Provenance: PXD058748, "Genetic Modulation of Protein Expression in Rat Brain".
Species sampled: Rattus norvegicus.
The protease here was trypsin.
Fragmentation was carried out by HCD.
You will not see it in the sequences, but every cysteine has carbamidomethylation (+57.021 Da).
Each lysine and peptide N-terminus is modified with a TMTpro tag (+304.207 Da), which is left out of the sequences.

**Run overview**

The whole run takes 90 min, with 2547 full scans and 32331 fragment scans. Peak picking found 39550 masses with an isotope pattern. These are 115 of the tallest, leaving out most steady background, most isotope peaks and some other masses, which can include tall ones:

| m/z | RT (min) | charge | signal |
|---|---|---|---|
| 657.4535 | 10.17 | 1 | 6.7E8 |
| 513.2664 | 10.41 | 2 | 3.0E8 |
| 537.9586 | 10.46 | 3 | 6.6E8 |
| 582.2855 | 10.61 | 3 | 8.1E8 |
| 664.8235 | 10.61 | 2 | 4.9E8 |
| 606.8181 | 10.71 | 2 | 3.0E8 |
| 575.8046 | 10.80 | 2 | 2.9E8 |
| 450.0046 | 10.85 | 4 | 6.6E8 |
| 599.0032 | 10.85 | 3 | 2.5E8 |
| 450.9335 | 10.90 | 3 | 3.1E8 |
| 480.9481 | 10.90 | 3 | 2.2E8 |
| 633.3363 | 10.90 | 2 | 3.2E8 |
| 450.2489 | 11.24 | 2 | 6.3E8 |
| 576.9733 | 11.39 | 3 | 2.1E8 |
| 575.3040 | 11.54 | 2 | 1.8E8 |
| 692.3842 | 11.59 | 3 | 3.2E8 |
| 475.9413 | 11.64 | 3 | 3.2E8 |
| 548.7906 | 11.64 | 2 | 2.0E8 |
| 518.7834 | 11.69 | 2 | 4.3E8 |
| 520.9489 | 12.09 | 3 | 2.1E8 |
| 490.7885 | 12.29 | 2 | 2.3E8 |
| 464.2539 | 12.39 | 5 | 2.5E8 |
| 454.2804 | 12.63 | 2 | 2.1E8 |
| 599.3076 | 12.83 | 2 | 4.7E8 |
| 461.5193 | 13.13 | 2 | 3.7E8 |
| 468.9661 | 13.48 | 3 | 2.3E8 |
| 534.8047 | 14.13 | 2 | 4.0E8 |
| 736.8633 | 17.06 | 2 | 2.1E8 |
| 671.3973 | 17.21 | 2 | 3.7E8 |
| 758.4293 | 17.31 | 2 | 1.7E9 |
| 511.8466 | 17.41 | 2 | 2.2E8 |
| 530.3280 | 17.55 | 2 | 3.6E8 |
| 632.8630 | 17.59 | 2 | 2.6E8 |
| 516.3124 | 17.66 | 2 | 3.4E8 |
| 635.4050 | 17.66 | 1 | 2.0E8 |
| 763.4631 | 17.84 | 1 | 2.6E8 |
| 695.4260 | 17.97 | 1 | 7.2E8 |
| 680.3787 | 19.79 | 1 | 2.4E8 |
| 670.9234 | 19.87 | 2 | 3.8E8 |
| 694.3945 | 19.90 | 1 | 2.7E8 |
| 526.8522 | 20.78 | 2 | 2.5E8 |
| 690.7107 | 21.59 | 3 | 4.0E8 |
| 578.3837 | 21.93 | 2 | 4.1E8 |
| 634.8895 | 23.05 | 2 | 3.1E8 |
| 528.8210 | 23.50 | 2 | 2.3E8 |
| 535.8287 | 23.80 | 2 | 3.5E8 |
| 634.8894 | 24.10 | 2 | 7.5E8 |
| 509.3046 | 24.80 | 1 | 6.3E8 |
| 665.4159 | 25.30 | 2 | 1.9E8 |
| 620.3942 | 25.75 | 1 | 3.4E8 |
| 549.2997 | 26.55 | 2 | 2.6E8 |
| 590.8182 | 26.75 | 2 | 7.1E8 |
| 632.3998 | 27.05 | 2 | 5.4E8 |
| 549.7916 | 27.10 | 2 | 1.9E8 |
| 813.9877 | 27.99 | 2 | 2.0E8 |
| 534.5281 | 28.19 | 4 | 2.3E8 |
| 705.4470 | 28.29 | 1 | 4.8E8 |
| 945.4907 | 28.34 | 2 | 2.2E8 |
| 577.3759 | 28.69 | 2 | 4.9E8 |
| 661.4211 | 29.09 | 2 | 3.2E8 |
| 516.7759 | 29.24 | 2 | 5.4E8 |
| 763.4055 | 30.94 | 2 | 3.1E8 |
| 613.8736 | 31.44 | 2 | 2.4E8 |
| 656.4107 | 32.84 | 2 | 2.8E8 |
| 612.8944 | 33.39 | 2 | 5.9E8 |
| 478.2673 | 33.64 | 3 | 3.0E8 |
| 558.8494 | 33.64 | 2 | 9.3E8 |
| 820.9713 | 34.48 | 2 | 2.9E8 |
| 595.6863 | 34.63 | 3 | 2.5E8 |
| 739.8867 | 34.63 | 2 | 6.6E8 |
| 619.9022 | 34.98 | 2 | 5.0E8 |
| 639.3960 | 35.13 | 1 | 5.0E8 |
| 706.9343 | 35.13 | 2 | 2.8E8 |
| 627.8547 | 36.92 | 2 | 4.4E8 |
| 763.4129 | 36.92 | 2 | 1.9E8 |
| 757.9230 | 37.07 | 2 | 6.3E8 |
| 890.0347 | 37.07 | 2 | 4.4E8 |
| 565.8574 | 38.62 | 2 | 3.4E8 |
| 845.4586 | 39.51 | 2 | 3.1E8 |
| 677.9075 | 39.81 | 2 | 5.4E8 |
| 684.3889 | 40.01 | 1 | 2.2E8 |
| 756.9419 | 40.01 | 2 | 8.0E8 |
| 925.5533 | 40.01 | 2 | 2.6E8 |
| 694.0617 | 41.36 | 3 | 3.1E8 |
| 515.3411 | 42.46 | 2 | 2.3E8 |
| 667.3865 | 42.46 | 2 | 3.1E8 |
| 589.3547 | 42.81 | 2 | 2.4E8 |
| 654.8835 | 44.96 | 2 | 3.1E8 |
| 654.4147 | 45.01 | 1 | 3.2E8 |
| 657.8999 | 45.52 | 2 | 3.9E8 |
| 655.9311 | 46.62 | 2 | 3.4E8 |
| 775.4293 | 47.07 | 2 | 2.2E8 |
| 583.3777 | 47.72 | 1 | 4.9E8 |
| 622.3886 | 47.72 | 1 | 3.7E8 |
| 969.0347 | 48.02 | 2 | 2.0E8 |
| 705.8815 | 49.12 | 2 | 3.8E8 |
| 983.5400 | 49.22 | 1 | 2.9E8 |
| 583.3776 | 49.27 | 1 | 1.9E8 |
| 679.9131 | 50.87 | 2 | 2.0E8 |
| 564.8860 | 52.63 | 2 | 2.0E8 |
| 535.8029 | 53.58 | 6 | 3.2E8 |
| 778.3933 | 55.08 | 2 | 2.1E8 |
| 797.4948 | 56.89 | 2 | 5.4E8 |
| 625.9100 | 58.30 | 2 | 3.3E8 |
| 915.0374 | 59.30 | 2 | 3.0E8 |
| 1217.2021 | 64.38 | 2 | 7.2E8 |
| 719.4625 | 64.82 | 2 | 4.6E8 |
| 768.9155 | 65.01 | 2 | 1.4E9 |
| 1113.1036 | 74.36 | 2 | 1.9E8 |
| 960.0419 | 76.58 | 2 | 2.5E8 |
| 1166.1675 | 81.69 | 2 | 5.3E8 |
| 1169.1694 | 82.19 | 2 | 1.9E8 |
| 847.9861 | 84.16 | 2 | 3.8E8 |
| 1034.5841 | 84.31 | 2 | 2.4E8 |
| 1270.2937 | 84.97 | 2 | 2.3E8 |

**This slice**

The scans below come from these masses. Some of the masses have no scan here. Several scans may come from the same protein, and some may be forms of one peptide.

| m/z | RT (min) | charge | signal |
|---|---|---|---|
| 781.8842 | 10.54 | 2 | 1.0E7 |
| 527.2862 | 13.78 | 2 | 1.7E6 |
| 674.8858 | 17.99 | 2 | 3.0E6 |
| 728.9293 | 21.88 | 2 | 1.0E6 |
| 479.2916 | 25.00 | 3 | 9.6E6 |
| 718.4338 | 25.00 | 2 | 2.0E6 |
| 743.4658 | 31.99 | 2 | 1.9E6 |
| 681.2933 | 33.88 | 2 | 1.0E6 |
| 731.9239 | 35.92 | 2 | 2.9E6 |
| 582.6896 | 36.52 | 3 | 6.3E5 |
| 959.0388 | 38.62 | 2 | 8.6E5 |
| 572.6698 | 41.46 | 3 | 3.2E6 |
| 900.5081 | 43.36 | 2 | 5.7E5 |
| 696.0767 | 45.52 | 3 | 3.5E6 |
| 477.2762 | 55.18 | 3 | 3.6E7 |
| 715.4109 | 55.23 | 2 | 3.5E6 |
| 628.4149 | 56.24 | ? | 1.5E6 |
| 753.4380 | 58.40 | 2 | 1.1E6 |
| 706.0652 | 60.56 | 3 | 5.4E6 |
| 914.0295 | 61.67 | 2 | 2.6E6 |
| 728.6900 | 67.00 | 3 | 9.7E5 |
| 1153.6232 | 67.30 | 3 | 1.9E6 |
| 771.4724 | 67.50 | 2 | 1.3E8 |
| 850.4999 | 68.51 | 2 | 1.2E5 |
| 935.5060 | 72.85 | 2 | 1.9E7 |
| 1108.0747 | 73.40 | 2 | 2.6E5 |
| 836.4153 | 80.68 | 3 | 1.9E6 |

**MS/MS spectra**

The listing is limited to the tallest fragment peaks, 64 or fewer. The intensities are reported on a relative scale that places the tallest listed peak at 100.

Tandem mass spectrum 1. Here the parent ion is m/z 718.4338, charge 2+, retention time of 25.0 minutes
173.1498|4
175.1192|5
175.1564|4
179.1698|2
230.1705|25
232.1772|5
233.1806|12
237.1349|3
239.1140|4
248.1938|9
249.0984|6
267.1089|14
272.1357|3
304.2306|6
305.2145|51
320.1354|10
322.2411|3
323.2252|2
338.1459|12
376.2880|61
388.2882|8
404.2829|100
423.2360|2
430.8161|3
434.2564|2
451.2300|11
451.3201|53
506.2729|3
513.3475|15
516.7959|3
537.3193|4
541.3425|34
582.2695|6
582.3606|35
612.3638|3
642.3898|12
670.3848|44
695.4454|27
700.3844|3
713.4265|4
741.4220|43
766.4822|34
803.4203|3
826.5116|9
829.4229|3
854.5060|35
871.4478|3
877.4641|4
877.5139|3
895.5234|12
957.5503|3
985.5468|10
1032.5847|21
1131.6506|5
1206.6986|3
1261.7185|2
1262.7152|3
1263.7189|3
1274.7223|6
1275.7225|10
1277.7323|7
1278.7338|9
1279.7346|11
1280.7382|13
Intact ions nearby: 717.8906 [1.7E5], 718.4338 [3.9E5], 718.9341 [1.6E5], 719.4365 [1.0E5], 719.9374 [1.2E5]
Match: VHEALMK
Estimated probability: 0.99
Other possibilities: none found
Protein: Sodium-driven chloride bicarbonate exchanger (Slc4a10, Q80ZA5)
Marked peaks:
internal HE-CO: 239.1140
internal HE-H2O: 249.0984
internal HE: 267.1089
cleaved tag: 305.2145
internal HEA-H2O: 320.1354
internal HEA: 338.1459
a1: 376.2880
b1: 404.2829
internal HEAL: 451.2300
y1: 451.3201
a2: 513.3475
y6++: 516.7959
b2: 541.3425
y2: 582.3606
a3: 642.3898
b3: 670.3848
y3: 695.4454
a4: 713.4265
b4: 741.4220
y4: 766.4822
a5: 826.5116
b5: 854.5060
y5-H2O: 877.5139
y5: 895.5234
a6: 957.5503
b6: 985.5468
y6: 1032.5847

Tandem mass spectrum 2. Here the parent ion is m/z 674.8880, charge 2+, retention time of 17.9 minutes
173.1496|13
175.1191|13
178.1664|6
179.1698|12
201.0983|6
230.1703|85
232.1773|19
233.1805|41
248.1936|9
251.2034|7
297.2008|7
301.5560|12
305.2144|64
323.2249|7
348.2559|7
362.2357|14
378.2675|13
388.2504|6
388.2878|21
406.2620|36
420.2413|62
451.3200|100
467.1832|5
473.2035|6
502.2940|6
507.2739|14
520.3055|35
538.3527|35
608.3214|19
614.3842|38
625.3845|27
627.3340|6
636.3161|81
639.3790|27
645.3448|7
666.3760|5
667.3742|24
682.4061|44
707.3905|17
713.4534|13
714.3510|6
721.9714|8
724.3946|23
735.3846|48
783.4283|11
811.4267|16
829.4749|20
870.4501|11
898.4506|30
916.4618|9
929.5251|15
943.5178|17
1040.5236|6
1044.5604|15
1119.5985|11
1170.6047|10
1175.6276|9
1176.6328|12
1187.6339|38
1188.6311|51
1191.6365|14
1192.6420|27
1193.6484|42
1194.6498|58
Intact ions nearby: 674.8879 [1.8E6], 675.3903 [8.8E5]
Match: TNFGSSK
Estimated probability: 0.99
Other possibilities: none found
Protein: Triple functional domain protein (Trio, F1M0Z1) (or a close relative)
Marked peaks:
cleaved tag: 305.2144
a1: 378.2675
b1: 406.2620
y1: 451.3200
b2-H2O: 502.2940
b2: 520.3055
y2: 538.3527
y3: 625.3845
a3: 639.3790
precursor-NH3++: 666.3760
b3: 667.3742
y4: 682.4061
b4: 724.3946
a5: 783.4283
b5: 811.4267
y5: 829.4749
y6: 943.5178

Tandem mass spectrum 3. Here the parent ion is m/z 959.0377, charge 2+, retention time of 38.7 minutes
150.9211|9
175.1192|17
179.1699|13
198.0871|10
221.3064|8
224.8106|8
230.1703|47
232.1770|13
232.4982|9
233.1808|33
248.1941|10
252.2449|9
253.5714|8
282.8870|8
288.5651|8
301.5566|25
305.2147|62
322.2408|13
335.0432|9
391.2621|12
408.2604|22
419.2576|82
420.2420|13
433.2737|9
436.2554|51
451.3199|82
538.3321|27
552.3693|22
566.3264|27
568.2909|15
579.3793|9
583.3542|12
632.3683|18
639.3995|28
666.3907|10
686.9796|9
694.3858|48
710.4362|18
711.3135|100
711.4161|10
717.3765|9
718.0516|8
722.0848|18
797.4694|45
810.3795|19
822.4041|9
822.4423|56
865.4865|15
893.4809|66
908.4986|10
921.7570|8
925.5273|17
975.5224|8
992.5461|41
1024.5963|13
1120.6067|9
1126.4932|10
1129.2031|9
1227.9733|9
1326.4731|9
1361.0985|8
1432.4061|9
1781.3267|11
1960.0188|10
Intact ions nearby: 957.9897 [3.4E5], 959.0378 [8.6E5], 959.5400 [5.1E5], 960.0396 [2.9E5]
Match: NFQQAVQSASTK
Estimated probability: 0.99
Other possibilities: none found
Protein: Tumor protein p53 binding protein, 2 (Tp53bp2, A0A8I6AMB5)
Marked peaks:
cleaved tag: 305.2147
a1: 391.2621
b1: 419.2576
y1: 451.3199
a2: 538.3321
y2: 552.3693
b2: 566.3264
y3: 639.3995
a3: 666.3907
b3: 694.3858
y4: 710.4362
y5: 797.4694
b4: 822.4423
a5: 865.4865
b5: 893.4809
y6-NH3: 908.4986
y6: 925.5273
b6-NH3: 975.5224
b6: 992.5461
y7: 1024.5963
b7: 1120.6067

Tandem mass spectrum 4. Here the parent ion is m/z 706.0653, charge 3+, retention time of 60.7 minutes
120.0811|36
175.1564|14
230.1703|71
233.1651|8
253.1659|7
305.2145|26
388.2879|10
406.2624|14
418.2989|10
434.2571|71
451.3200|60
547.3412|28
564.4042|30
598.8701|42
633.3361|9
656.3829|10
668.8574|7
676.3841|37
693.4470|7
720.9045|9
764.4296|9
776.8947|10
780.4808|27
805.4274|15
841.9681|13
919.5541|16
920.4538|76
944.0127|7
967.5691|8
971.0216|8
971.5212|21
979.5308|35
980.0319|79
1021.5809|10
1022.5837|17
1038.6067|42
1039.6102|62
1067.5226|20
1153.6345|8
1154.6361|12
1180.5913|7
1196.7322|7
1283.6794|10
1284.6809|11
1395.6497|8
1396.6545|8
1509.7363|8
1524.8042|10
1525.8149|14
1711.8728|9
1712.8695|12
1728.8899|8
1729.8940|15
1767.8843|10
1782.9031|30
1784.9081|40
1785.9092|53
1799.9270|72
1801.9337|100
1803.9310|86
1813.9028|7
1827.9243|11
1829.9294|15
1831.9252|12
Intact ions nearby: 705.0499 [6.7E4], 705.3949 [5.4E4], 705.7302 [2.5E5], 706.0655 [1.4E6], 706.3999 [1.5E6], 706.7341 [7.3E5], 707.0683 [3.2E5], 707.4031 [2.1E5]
Match: ELEEDFIRSELK
Estimated probability: 0.99
Other possibilities: none found
Protein: Coactosin-like protein (Cotl1, B0BNA5)
Marked peaks:
imm(F): 120.0811
cleaved tag: 305.2145
a1: 406.2624
b1: 434.2571
y1: 451.3200
b2: 547.3412
y2: 564.4042
y7++: 598.8701
y8++: 656.3829
b8++: 668.8574
b3: 676.3841
y3: 693.4470
y9++: 720.9045
b10++: 776.8947
y4: 780.4808
b4: 805.4274
y11++: 841.9681
y5-NH3: 919.5541
b5: 920.4538
b6: 1067.5226
y7: 1196.7322

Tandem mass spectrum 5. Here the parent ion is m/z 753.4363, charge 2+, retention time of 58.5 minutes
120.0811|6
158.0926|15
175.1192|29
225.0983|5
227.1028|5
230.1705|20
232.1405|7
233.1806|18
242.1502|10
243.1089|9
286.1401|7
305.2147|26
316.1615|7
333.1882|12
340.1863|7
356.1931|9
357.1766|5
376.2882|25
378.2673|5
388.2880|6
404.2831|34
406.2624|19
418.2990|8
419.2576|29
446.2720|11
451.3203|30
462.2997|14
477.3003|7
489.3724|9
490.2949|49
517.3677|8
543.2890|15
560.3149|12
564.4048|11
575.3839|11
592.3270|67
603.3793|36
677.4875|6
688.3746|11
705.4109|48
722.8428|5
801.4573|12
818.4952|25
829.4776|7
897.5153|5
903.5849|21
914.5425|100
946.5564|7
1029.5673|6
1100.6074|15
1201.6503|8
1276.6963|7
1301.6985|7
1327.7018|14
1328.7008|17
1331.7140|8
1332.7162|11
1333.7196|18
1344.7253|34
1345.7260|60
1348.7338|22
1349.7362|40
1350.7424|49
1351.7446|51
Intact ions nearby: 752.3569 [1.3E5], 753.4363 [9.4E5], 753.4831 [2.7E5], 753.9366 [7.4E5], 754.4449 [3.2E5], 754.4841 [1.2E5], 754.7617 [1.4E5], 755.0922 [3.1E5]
Match: TADILQNLTGR
Estimated probability: 0.99
Other possibilities: none found
Protein: P-type phospholipid transporter (Abca1, A0A8I5ZLK5)
Marked peaks:
y1-NH3: 158.0926
y1: 175.1192
y2: 232.1405
cleaved tag: 305.2147
y3-NH3: 316.1615
y3: 333.1882
internal LQN: 356.1931
a1: 378.2673
b1: 406.2624
y4: 446.2720
b2: 477.3003
y5-NH3: 543.2890
y5: 560.3149
b3: 592.3270
y6: 688.3746
b4: 705.4109
y7: 801.4573
b5: 818.4952
y8-NH3: 897.5153
y8: 914.5425
b6: 946.5564
y9: 1029.5673
y10: 1100.6074

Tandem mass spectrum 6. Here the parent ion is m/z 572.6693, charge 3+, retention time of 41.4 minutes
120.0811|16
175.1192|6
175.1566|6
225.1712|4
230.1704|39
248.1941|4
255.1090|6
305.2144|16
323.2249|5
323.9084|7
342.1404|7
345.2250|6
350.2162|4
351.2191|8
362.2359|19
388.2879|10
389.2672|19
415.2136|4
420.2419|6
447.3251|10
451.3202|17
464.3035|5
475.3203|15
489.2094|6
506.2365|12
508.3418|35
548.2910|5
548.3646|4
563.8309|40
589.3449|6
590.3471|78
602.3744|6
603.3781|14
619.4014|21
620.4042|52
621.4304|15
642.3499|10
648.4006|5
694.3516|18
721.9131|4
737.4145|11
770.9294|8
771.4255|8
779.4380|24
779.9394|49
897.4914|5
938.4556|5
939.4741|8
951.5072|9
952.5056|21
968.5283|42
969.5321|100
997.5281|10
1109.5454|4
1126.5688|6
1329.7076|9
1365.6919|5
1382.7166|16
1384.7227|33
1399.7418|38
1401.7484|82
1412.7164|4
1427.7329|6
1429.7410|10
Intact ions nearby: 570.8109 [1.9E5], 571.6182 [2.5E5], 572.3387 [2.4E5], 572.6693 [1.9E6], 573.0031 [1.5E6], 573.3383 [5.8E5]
Match: GLDFSDRIGK
Estimated probability: 0.99
Other possibilities: none found
Protein: Dynactin subunit 2 (Dctn2, Q6AYH5)
Marked peaks:
imm(F): 120.0811
cleaved tag: 305.2144
b1: 362.2359
y4++: 389.2672
a2: 447.3251
y1: 451.3202
b2: 475.3203
internal FSDR: 506.2365
y2: 508.3418
b7++: 548.2910
y7++: 563.8309
b3: 590.3471
y3: 621.4304
b4: 737.4145
b6: 939.4741

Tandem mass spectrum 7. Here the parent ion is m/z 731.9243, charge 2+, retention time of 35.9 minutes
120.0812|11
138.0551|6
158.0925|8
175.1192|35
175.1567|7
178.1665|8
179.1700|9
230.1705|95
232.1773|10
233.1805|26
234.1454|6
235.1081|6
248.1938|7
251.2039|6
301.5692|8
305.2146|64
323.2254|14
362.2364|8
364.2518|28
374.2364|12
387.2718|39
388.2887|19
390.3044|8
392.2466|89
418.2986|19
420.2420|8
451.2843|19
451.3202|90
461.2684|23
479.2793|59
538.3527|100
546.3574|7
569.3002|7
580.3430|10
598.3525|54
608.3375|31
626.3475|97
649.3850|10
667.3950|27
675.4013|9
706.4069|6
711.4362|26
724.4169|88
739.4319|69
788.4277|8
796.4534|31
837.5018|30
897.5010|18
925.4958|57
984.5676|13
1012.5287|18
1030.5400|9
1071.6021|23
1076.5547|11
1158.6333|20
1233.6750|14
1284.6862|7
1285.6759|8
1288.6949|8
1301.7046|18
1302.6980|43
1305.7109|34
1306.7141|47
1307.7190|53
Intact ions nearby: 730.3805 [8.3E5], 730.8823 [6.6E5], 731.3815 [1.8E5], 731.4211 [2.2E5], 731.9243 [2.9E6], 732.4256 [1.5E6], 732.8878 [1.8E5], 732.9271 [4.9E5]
Match: SSFLGESK
Estimated probability: 0.99
Other possibilities: none found
Protein: Vacuolar protein sorting 13 homolog A (Vps13a, A0A8I6A4A2)
Marked peaks:
imm(F): 120.0812
internal SF: 235.1081
cleaved tag: 305.2146
a1: 364.2518
b1: 392.2466
a2: 451.2843
y1: 451.3202
b2-H2O: 461.2684
b2: 479.2793
y2: 538.3527
a3: 598.3525
b3-H2O: 608.3375
b3: 626.3475
y3-H2O: 649.3850
y3: 667.3950
y4-H2O: 706.4069
a4: 711.4362
y4: 724.4169
b4: 739.4319
b5: 796.4534
y5: 837.5018
a6: 897.5010
b6: 925.4958
y6: 984.5676
b7: 1012.5287
y7: 1071.6021

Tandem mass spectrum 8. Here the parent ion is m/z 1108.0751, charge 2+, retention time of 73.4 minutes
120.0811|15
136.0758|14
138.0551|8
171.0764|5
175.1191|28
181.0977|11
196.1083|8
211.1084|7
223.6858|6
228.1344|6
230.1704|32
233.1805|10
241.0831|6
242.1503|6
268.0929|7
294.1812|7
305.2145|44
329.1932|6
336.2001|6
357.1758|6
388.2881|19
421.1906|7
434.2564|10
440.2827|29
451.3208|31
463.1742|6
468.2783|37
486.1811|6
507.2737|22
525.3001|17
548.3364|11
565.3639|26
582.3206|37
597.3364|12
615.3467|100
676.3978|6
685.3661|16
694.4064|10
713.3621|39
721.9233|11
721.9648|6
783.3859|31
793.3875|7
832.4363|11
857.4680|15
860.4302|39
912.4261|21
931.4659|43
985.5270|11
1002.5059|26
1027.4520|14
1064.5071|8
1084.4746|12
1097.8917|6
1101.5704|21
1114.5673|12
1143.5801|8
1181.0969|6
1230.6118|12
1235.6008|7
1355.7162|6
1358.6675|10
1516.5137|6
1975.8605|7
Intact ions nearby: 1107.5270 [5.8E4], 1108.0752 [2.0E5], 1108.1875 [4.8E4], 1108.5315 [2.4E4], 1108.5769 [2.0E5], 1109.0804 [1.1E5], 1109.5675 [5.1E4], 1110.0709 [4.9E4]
Match: YGGMFAAVEGAYENK
Estimated probability: 0.99
Other possibilities: none found
Protein: Dihydropyrimidinase-related protein 1 (Crmp1, A0A8I6A2Y7)
Marked peaks:
imm(F): 120.0811
imm(Y): 136.0758
internal AAV: 242.1503
cleaved tag: 305.2145
internal AVEG: 357.1758
internal MFAA: 421.1906
a1: 440.2827
y1: 451.3208
b1: 468.2783
b2: 525.3001
y2-NH3: 548.3364
y2: 565.3639
b3: 582.3206
y3-H2O: 676.3978
a4: 685.3661
y3: 694.4064
b4: 713.3621
a5: 832.4363
y4: 857.4680
b5: 860.4302
b6: 931.4659
y6: 985.5270
b7: 1002.5059
b8: 1101.5704
y7: 1114.5673
b9: 1230.6118
y10: 1355.7162
b11: 1358.6675

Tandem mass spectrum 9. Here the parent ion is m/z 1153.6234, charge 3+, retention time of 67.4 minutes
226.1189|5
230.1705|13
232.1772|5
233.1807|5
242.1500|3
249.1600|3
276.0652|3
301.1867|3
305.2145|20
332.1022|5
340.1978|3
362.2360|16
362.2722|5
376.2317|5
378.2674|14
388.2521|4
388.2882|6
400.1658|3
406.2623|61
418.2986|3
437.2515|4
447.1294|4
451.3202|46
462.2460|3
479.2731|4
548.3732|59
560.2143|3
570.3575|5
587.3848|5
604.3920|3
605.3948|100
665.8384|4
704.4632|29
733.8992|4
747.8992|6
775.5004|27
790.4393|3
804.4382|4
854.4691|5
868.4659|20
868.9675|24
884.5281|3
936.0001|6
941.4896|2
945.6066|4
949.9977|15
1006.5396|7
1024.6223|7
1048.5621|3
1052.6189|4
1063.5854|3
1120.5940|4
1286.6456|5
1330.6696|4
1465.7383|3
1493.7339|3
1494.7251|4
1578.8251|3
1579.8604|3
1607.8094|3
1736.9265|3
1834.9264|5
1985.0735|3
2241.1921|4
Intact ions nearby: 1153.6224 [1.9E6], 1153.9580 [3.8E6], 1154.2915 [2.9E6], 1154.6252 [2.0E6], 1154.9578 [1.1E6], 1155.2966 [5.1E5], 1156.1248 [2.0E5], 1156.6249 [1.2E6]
Match: TPPQRPAPQGCLQYILDCNGIAVGPK
Estimated probability: 0.99
Other possibilities: none found
Protein: Synapsin-2 (Syn2, A6IKY0)
Marked peaks:
internal PQ: 226.1189
internal LQ: 242.1500
internal DC: 276.0652
cleaved tag: 305.2145
internal CNG: 332.1022
a1: 378.2674
y5++: 388.2521
b1: 406.2623
internal DCNG: 447.1294
y1: 451.3202
internal PPQR: 479.2731
y2: 548.3732
y3-H2O: 587.3848
y3: 605.3948
y4: 704.4632
b11++: 747.8992
y5: 775.5004
b12++: 804.4382
b13++: 868.4659
b13++ M+1: 868.9675
b5: 884.5281
b14-NH3++: 941.4896
y7: 945.6066
b14++: 949.9977
b15++: 1006.5396
a7: 1024.6223
b7: 1052.6189
b17++: 1120.5940

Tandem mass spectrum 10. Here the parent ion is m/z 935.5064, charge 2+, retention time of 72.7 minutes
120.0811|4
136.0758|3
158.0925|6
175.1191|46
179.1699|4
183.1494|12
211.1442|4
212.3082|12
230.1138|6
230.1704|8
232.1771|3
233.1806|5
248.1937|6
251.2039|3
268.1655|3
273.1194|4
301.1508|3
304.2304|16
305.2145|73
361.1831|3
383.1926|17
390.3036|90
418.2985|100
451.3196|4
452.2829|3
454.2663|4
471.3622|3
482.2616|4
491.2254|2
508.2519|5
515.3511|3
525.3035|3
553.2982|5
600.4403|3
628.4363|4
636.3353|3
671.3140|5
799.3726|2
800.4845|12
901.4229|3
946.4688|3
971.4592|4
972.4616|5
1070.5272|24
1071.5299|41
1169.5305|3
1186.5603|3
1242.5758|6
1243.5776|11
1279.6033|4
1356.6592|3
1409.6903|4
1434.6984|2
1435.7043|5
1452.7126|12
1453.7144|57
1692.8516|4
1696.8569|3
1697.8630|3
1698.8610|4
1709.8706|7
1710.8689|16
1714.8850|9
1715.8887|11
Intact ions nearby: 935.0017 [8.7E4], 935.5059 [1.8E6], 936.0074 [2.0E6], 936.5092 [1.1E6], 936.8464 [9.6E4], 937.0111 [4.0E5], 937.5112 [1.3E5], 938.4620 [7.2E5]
Match: LPIGDVATQYFADR
Estimated probability: 0.99
Other possibilities: none found
Protein: T-complex protein 1 subunit eta (Cct7, A0A8I6AR12)
Marked peaks:
imm(F): 120.0811
imm(Y): 136.0758
y1-NH3: 158.0925
y1: 175.1191
internal PI-CO: 183.1494
internal PI: 211.1442
internal TQ: 230.1138
internal PIG: 268.1655
y2-NH3: 273.1194
internal ATQ: 301.1508
cleaved tag: 305.2145
y3: 361.1831
internal PIGD: 383.1926
a1: 390.3036
b1: 418.2985
internal PIGDV: 482.2616
y4-NH3: 491.2254
y4: 508.2519
b2: 515.3511
internal PIGDVA: 553.2982
a3: 600.4403
b3: 628.4363
y5: 671.3140
y6: 799.3726
b5: 800.4845
y8: 971.4592
y9: 1070.5272
y11: 1242.5758
y13-H2O: 1434.6984
y13: 1452.7126

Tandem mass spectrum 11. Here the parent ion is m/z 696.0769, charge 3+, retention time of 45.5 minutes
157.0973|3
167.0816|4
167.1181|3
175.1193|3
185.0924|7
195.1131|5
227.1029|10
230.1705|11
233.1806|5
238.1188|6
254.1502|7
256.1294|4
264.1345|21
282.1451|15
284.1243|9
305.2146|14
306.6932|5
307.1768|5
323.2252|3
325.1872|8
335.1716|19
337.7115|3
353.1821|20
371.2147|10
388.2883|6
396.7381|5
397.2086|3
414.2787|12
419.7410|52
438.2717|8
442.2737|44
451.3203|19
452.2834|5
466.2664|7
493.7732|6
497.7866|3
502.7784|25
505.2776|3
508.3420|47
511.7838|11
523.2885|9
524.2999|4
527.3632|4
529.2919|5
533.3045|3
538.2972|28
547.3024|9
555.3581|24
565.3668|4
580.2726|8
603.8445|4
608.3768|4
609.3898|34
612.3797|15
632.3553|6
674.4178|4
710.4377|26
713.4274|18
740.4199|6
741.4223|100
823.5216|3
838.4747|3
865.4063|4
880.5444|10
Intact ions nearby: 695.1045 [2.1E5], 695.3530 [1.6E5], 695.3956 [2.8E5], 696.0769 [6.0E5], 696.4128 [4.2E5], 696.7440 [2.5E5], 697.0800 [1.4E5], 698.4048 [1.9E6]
Match: HLGEPPSALGLTTGK
Estimated probability: 0.99
Other possibilities: none found
Protein: Transmembrane protein 94 (Tmem94, A0A8I6AA40)
Marked peaks:
internal PS-CO: 157.0973
internal PS-H2O: 167.0816
internal PP-CO: 167.1181
internal PS: 185.0924
internal PP: 195.1131
internal EP: 227.1029
internal PSA-H2O: 238.1188
internal PSA: 256.1294
internal PPS-H2O: 264.1345
internal PPS: 282.1451
internal GEP: 284.1243
cleaved tag: 305.2146
b3++: 306.6932
internal PPSA: 353.1821
b4++: 371.2147
internal LGEP: 397.2086
a1: 414.2787
b5++: 419.7410
b1: 442.2737
y1: 451.3203
internal PPSAL: 466.2664
b7-H2O++: 502.7784
y2: 508.3420
b7++: 511.7838
internal PPSALG: 523.2885
a2: 527.3632
b8-H2O++: 538.2972
b8++: 547.3024
b2: 555.3581
b9++: 603.8445
y3: 609.3898
b3: 612.3797
b10++: 632.3553
y4: 710.4377
a4: 713.4274
b4: 741.4223
y5: 823.5216
b5: 838.4747
y6: 880.5444

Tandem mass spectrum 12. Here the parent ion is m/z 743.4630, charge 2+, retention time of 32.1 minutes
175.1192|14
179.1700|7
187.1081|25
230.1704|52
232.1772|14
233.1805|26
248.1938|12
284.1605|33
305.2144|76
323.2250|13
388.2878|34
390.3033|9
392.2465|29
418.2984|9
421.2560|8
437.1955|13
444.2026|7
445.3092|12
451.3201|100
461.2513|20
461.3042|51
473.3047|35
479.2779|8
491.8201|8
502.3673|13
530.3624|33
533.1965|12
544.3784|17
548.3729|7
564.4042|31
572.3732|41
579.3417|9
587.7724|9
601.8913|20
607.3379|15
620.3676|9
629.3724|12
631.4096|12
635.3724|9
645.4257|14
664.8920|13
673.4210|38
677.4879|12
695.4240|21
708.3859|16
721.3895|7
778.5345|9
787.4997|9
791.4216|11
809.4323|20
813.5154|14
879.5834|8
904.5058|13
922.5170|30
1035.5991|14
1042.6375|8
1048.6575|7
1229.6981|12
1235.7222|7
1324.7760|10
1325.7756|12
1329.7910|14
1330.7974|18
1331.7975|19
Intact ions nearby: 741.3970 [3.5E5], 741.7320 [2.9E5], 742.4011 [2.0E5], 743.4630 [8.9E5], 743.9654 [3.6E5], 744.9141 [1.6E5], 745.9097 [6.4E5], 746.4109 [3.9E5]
Match: SSQTTLLK
Estimated probability: 0.99
Other possibilities: none found
Protein: Receptor expression-enhancing protein 6 (Reep6, Q5XI60)
Marked peaks:
cleaved tag: 305.2144
b1: 392.2465
y1: 451.3201
b2: 479.2779
y2: 564.4042
a3: 579.3417
b3: 607.3379
y3: 677.4879
b4: 708.3859
y4: 778.5345
b5-H2O: 791.4216
b5: 809.4323
y5: 879.5834
b6-H2O: 904.5058
b6: 922.5170
b7: 1035.5991

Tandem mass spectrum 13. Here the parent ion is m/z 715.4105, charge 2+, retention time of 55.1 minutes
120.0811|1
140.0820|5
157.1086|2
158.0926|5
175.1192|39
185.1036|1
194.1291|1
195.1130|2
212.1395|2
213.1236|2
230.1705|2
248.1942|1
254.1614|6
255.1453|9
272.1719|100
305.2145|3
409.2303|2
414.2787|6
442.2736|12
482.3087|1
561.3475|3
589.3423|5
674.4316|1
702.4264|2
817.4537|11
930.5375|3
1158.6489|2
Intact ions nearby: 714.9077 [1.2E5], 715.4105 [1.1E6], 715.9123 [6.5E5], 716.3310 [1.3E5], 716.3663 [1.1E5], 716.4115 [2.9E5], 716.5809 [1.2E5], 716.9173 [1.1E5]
Match: HFLDIIDPR
Estimated probability: 0.99
Other possibilities: none found
Protein: Sideroflexin-5 (Sfxn5, Q8CFD0)
Marked peaks:
imm(F): 120.0811
y1-H2O: 157.1086
y1-NH3: 158.0926
y1: 175.1192
y2-H2O: 254.1614
y2-NH3: 255.1453
y2: 272.1719
cleaved tag: 305.2145
b4++: 409.2303
a1: 414.2787
b1: 442.2736
a2: 561.3475
b2: 589.3423
a3: 674.4316
b3: 702.4264
b4: 817.4537
b5: 930.5375
b7: 1158.6489

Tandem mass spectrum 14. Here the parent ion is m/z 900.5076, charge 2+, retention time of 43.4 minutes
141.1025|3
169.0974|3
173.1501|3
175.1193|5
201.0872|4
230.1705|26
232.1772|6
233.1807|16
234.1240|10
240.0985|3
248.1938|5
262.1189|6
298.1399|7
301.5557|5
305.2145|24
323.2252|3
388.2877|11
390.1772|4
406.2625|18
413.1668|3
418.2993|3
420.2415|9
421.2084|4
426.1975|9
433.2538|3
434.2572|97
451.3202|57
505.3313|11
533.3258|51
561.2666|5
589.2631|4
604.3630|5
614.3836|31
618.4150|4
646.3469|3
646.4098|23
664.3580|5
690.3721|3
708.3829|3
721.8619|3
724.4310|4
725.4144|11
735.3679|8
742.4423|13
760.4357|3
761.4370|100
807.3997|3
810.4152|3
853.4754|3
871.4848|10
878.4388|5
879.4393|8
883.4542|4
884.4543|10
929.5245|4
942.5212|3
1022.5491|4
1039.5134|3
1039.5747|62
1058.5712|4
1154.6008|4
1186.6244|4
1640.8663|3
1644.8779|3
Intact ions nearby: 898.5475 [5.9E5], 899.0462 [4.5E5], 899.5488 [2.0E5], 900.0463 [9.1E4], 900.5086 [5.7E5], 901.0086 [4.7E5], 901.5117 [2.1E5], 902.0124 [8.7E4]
Match: EVLDPAEQYK
Estimated probability: 0.99
Other possibilities: none found
Protein: Caspase-6 (Casp6, O35397)
Marked peaks:
internal PA-CO: 141.1025
internal PA: 169.0974
internal AE: 201.0872
internal PAE: 298.1399
cleaved tag: 305.2145
a1: 406.2625
internal DPAE: 413.1668
internal PAEQ: 426.1975
b1: 434.2572
y1: 451.3202
a2: 505.3313
b2: 533.3258
internal PAEQY: 589.2631
y2: 614.3836
a3: 618.4150
b3: 646.4098
y3-H2O: 724.4310
y3-NH3: 725.4144
y3: 742.4423
b4: 761.4370
y4-H2O: 853.4754
y4: 871.4848
b6: 929.5245
y5: 942.5212
y6-NH3: 1022.5491
y6: 1039.5747
b7: 1058.5712
y7: 1154.6008
b8: 1186.6244

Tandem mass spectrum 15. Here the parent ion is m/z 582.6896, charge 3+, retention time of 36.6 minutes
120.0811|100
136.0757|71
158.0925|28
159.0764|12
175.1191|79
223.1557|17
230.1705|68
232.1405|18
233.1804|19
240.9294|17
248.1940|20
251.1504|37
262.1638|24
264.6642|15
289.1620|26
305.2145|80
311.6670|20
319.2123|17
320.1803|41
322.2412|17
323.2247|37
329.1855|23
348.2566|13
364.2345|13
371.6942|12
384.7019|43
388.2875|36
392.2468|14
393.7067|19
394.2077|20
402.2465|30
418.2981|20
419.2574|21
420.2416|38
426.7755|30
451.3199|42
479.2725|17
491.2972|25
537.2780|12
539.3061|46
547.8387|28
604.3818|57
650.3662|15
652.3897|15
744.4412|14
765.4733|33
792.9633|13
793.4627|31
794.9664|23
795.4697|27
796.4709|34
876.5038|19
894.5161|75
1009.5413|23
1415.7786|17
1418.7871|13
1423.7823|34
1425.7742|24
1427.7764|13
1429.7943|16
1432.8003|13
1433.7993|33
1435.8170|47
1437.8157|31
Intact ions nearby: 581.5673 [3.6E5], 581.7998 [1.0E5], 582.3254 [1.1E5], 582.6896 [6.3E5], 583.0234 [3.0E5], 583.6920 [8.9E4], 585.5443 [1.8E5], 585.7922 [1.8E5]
Match: KDELLHLGGR
Estimated probability: 0.99
Other possibilities: none found
Protein: SKI3 subunit of superkiller complex (Skic3, D3ZL50)
Marked peaks:
y1-NH3: 158.0925
y1: 175.1191
y2: 232.1405
y3: 289.1620
cleaved tag: 305.2145
internal LLH: 364.2345
y4: 402.2465
b2++: 426.7755
b3++: 491.2972
y5: 539.3061
b4++: 547.8387
b5++: 604.3818
y6: 652.3897
y7: 765.4733
y8-H2O: 876.5038
y8: 894.5161
y9: 1009.5413

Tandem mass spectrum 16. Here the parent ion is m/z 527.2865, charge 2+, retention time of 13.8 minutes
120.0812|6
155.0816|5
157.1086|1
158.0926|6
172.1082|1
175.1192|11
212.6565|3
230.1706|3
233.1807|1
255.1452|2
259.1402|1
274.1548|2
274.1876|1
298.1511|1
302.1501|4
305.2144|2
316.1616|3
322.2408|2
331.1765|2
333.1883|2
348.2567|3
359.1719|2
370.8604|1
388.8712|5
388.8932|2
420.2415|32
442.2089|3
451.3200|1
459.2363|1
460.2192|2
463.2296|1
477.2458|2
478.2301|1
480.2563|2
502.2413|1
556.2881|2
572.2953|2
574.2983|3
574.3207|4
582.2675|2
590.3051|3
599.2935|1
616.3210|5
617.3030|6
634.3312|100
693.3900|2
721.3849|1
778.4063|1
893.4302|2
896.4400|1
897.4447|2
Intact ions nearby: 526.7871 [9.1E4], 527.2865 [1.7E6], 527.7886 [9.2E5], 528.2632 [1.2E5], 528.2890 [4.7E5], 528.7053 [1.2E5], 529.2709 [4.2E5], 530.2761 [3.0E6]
Match: DPGFGTR
Estimated probability: 0.70
Other possibilities: other (0.30)
Protein: P-type phospholipid transporter (Abca1, A0A8I5ZLK5), if the peptide is right
Marked peaks:
imm(F): 120.0812
internal PG: 155.0816
y1-H2O: 157.1086
y1-NH3: 158.0926
y1: 175.1192
y2-NH3: 259.1402
internal PGF: 302.1501
cleaved tag: 305.2144
y3-NH3: 316.1616
y3: 333.1883
internal PGFG: 359.1719
b1: 420.2415
internal PGFGT: 460.2192
y4-NH3: 463.2296
y4: 480.2563
b3: 574.3207
y6-H2O: 616.3210
y6-NH3: 617.3030
y6: 634.3312
a4: 693.3900
b4: 721.3849
b5: 778.4063

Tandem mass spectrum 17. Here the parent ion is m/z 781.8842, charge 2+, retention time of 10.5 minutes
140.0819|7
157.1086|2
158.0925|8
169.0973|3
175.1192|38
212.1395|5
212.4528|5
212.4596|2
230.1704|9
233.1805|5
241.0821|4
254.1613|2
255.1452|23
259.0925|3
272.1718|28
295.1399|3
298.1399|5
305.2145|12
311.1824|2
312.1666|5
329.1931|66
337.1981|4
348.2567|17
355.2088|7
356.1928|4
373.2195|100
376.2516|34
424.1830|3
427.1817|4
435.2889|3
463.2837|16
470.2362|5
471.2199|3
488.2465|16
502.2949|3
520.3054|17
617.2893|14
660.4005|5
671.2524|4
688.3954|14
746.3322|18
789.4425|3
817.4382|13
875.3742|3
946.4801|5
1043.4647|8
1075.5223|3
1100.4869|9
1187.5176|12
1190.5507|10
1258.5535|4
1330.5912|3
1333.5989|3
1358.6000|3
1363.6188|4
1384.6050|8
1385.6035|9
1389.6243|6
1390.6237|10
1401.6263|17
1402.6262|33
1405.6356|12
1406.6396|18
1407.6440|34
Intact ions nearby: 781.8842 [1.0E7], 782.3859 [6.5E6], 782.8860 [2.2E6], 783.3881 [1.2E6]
Match: ASGPAEEEDTPR
Estimated probability: 0.99
Other possibilities: none found
Protein: Pleckstrin and Sec7 domain containing 2 (Psd2, A0ABK0L6K1)
Marked peaks:
y1-H2O: 157.1086
y1-NH3: 158.0925
internal PA: 169.0973
y1: 175.1192
internal EE-H2O: 241.0821
y2-H2O: 254.1613
y2-NH3: 255.1452
internal EE: 259.0925
y2: 272.1718
internal PAE: 298.1399
cleaved tag: 305.2145
a1: 348.2567
y3-H2O: 355.2088
y3-NH3: 356.1928
y3: 373.2195
b1: 376.2516
internal PAEE: 427.1817
a2: 435.2889
b2: 463.2837
y4-H2O: 470.2362
y4-NH3: 471.2199
y4: 488.2465
b3-H2O: 502.2949
b3: 520.3054
y5: 617.2893
a5: 660.4005
internal PAEEED: 671.2524
b5: 688.3954
y6: 746.3322
a6: 789.4425
b6: 817.4382
y7: 875.3742
b7: 946.4801
y9: 1043.4647
b8: 1075.5223
y10: 1100.4869
y11: 1187.5176
b9: 1190.5507

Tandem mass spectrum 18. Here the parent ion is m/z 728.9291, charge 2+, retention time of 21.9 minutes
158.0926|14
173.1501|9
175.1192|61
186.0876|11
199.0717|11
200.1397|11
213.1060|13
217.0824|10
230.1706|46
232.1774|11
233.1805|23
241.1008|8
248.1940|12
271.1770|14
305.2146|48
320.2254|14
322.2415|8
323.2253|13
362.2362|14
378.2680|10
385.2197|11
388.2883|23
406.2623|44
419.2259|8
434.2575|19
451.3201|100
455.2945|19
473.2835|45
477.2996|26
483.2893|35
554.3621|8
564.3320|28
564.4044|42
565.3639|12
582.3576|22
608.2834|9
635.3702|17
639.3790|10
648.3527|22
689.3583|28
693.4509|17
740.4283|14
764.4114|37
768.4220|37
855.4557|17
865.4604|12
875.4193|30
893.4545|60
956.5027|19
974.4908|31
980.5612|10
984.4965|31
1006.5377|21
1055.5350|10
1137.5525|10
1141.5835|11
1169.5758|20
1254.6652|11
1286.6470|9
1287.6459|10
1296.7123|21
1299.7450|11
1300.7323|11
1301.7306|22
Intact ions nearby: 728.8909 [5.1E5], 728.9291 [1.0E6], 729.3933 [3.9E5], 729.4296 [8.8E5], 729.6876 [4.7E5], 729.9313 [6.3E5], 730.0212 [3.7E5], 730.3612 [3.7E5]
Match: TASAEEIK
Estimated probability: 0.99
Other possibilities: none found
Protein: Phospholipase A-2-activating protein (Plaa, P54319)
Marked peaks:
cleaved tag: 305.2146
a1: 378.2680
b1: 406.2623
y1: 451.3201
b2: 477.2996
b3: 564.3320
y2: 564.4044
b4: 635.3702
y3: 693.4509
b5: 764.4114
a6: 865.4604
b6: 893.4545
y6: 980.5612
b7: 1006.5377

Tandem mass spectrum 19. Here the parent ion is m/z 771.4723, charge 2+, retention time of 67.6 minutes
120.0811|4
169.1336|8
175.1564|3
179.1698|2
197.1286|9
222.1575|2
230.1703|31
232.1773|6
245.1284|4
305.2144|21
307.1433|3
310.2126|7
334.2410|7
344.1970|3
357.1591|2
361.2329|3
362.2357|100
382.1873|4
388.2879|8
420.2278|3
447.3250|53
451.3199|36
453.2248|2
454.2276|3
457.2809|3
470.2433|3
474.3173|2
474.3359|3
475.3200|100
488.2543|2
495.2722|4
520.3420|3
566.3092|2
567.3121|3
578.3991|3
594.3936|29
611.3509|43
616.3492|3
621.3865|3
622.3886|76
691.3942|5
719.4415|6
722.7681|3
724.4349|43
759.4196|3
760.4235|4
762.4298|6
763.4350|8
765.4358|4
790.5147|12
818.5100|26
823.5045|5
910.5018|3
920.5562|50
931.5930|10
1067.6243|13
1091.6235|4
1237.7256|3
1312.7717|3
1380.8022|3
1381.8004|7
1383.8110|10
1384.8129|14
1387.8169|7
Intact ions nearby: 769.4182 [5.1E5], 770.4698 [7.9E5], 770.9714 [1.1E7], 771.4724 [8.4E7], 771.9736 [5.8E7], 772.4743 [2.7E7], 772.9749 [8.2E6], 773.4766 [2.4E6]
Match: GIFPVLCK
Estimated probability: 0.99
Other possibilities: none found
Protein: Pyruvate kinase PKM (Pkm, P11980)
Marked peaks:
imm(F): 120.0811
internal PV-CO: 169.1336
internal PV: 197.1286
internal FP: 245.1284
cleaved tag: 305.2144
internal PVL: 310.2126
a1: 334.2410
internal FPV: 344.1970
b1: 362.2357
a2: 447.3250
y1: 451.3199
internal IFPV: 457.2809
internal PVLC: 470.2433
b2: 475.3200
a3: 594.3936
y2: 611.3509
b3: 622.3886
b4: 719.4415
y3: 724.4349
a5: 790.5147
b5: 818.5100
y4: 823.5045
y5: 920.5562
b6: 931.5930
y6: 1067.6243
b7: 1091.6235

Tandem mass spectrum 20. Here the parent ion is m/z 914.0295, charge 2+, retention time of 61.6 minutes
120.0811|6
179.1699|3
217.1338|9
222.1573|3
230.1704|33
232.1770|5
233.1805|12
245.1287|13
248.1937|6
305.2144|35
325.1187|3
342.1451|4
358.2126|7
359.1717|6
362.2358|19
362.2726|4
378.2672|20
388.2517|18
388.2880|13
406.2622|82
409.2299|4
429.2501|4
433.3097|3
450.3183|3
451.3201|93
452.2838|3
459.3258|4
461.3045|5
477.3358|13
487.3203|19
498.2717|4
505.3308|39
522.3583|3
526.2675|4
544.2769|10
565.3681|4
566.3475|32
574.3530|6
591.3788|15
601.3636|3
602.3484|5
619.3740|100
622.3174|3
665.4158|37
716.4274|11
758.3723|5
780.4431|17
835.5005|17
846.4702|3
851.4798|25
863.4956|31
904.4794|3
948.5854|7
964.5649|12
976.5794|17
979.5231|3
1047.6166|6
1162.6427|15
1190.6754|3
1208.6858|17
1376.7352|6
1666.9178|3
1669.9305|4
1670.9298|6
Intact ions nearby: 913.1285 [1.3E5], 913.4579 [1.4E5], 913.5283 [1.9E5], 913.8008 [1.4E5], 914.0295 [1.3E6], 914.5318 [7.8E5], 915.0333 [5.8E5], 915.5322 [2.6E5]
Match: TVNPFLADVDK
Estimated probability: 0.99
Other possibilities: none found
Protein: Cytoskeleton-associated protein 5 (Ckap5, A0A8I6ALB1)
Marked peaks:
imm(F): 120.0811
internal PF-CO: 217.1338
internal PF: 245.1287
cleaved tag: 305.2144
internal PFL: 358.2126
internal NPF: 359.1717
a1: 378.2672
b1: 406.2622
internal PFLA: 429.2501
y1-H2O: 433.3097
y1: 451.3201
a2: 477.3358
b2-H2O: 487.3203
b2: 505.3308
internal PFLAD: 544.2769
y2: 566.3475
a3: 591.3788
b3-H2O: 601.3636
b3-NH3: 602.3484
b3: 619.3740
y3: 665.4158
b4: 716.4274
y4: 780.4431
a5: 835.5005
b5-NH3: 846.4702
y5: 851.4798
b5: 863.4956
a6: 948.5854
y6: 964.5649
b6: 976.5794
b7: 1047.6166
b8: 1162.6427
y8-H2O: 1190.6754
y8: 1208.6858
b10: 1376.7352

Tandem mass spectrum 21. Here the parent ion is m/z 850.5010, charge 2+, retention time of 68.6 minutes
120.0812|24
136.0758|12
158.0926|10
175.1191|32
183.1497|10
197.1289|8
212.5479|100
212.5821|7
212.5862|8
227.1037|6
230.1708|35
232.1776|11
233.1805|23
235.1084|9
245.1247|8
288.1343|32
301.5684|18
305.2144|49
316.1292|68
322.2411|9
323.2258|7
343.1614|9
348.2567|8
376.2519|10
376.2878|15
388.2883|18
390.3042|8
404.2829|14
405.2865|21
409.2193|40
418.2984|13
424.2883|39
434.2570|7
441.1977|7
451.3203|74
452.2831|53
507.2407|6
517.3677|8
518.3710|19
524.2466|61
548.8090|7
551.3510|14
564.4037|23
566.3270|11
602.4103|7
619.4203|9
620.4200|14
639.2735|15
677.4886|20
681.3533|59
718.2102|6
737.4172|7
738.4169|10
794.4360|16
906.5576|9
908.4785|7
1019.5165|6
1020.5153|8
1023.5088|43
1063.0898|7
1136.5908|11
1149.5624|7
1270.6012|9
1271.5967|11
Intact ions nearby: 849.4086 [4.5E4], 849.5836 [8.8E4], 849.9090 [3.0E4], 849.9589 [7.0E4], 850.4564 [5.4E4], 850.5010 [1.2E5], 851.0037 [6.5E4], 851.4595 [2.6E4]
Match: FNDINDILK
Estimated probability: 0.99
Other possibilities: none found
Protein: P-type phospholipid transporter (Abca1, A0A8I5ZLK5)
Marked peaks:
imm(F): 120.0812
cleaved tag: 305.2144
internal NDI: 343.1614
a1: 424.2883
y1: 451.3203
b1: 452.2831
y2: 564.4037
b2: 566.3270
y3: 677.4886
b3: 681.3533
b4: 794.4360
y5: 906.5576
b5: 908.4785
b6: 1023.5088
b7: 1136.5908

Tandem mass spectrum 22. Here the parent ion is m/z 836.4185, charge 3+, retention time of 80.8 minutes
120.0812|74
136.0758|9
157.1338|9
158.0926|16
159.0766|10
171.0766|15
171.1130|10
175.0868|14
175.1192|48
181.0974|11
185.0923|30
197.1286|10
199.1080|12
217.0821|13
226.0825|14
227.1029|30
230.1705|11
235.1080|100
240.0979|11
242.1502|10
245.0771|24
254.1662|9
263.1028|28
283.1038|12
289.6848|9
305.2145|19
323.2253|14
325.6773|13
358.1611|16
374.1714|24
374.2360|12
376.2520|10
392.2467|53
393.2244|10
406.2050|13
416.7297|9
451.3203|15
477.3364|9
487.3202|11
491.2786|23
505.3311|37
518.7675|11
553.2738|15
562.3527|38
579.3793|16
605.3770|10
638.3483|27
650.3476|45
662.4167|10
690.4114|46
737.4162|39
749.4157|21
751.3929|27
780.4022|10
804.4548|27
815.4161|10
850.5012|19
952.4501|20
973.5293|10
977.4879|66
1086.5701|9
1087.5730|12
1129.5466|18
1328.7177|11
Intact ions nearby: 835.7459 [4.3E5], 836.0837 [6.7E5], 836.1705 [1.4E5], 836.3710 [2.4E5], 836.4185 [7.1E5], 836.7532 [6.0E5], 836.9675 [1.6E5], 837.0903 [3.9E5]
Match: ADFVLM(ox)DTVSMPEFMANLR
Estimated probability: 0.45
Other possibilities: ADFVLMDTVSM(ox)PEFMANLR (0.45)
Same sequence; the site is what is uncertain.
Protein: Unconventional myosin-Id (Myo1d, Q63357)
Marked peaks (best match):
imm(F): 120.0812
y1-NH3: 158.0926
y1: 175.1192
cleaved tag: 305.2145
internal PEF: 374.1714
b1: 376.2520
b2: 491.2786
b3: 638.3483
b4: 737.4162
y6: 751.3929
b5: 850.5012
y8: 977.4879

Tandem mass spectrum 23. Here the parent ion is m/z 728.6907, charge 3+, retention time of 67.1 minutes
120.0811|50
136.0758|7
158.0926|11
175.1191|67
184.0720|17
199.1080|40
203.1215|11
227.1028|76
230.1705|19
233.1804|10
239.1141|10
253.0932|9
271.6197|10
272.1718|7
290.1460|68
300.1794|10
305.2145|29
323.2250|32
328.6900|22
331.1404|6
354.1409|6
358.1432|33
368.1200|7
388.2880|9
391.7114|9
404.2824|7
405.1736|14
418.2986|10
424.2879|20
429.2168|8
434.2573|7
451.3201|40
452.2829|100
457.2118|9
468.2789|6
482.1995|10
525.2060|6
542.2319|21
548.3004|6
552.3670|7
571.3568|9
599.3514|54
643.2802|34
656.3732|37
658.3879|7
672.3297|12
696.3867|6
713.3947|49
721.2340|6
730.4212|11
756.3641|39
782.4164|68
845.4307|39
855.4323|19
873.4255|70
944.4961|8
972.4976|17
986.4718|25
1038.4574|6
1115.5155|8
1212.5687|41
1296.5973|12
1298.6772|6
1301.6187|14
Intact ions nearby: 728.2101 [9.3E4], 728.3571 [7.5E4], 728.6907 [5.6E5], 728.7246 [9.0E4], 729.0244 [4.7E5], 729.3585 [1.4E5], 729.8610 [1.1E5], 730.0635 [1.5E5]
Match: FFGGCVPEMVLTHDDR
Estimated probability: 0.99
Other possibilities: none found
Protein: Methionine--tRNA ligase, cytoplasmic (Mars1, D3Z941)
Marked peaks:
imm(F): 120.0811
y1-NH3: 158.0926
y1: 175.1191
internal PE-CO: 199.1080
internal PE: 227.1028
internal TH: 239.1141
internal HD: 253.0932
y4++: 271.6197
y2: 290.1460
cleaved tag: 305.2145
internal THD: 354.1409
internal PEM: 358.1432
internal HDD: 368.1200
y3: 405.1736
a1: 424.2879
b1: 452.2829
internal VPEM: 457.2118
y4-NH3: 525.2060
y4: 542.2319
a2: 571.3568
b2: 599.3514
y5: 643.2802
b3: 656.3732
b4: 713.3947
y6: 756.3641
a5: 845.4307
y7: 855.4323
b5: 873.4255
a6: 944.4961
b6: 972.4976
y8: 986.4718
y9: 1115.5155
y10: 1212.5687

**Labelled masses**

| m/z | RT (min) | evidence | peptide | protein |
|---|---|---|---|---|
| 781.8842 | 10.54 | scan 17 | ASGPAEEEDTPR | Psd2 |
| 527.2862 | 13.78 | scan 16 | DPGFGTR (uncertain) | Abca1, if the peptide is right |
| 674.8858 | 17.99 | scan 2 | TNFGSSK | Trio (or a close relative) |
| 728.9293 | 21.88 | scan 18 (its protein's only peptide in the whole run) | TASAEEIK | Plaa (rests on one peptide) |
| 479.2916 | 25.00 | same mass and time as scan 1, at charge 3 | VHEALMK | Slc4a10 |
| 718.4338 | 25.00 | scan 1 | VHEALMK | Slc4a10 |
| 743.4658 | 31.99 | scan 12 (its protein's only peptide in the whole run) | SSQTTLLK | Reep6 (rests on one peptide) |
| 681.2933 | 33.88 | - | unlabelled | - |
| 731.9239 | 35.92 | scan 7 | SSFLGESK | Vps13a |
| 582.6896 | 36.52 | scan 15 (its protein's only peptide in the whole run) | KDELLHLGGR | Skic3 (rests on one peptide) |
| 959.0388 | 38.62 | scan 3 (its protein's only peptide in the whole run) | NFQQAVQSASTK | Tp53bp2 (rests on one peptide) |
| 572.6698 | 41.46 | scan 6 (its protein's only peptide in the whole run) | GLDFSDRIGK | Dctn2 (rests on one peptide) |
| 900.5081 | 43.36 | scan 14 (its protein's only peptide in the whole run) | EVLDPAEQYK | Casp6 (rests on one peptide) |
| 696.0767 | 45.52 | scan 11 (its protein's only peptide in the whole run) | HLGEPPSALGLTTGK | Tmem94 (rests on one peptide) |
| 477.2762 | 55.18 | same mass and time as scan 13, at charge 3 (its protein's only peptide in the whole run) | HFLDIIDPR | Sfxn5 (rests on one peptide) |
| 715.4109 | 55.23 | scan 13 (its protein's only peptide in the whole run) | HFLDIIDPR | Sfxn5 (rests on one peptide) |
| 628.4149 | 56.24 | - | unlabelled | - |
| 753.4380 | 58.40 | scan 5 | TADILQNLTGR | Abca1 |
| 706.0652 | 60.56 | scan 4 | ELEEDFIRSELK | Cotl1 |
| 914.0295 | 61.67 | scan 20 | TVNPFLADVDK | Ckap5 |
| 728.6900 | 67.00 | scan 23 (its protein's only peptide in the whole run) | FFGGCVPEMVLTHDDR | Mars1 (rests on one peptide) |
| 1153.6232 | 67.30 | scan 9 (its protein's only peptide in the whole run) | TPPQRPAPQGCLQYILDCNGIAVGPK | Syn2 (rests on one peptide) |
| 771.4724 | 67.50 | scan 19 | GIFPVLCK | Pkm |
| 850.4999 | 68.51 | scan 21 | FNDINDILK | Abca1 |
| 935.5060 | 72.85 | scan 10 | LPIGDVATQYFADR | Cct7 |
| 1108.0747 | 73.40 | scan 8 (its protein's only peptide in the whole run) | YGGMFAAVEGAYENK | Crmp1 (rests on one peptide) |
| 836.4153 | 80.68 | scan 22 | ADFVLM(ox)DTVSMPEFMANLR (site uncertain) | Myo1d |

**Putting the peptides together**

- Scans 5 and 21: 2 peptides of P-type phospholipid transporter (Abca1, A0A8I5ZLK5). These scans cover residues 1495-1505 and 1798-1806 of its 2263 residues. Scan 16 may belong here too.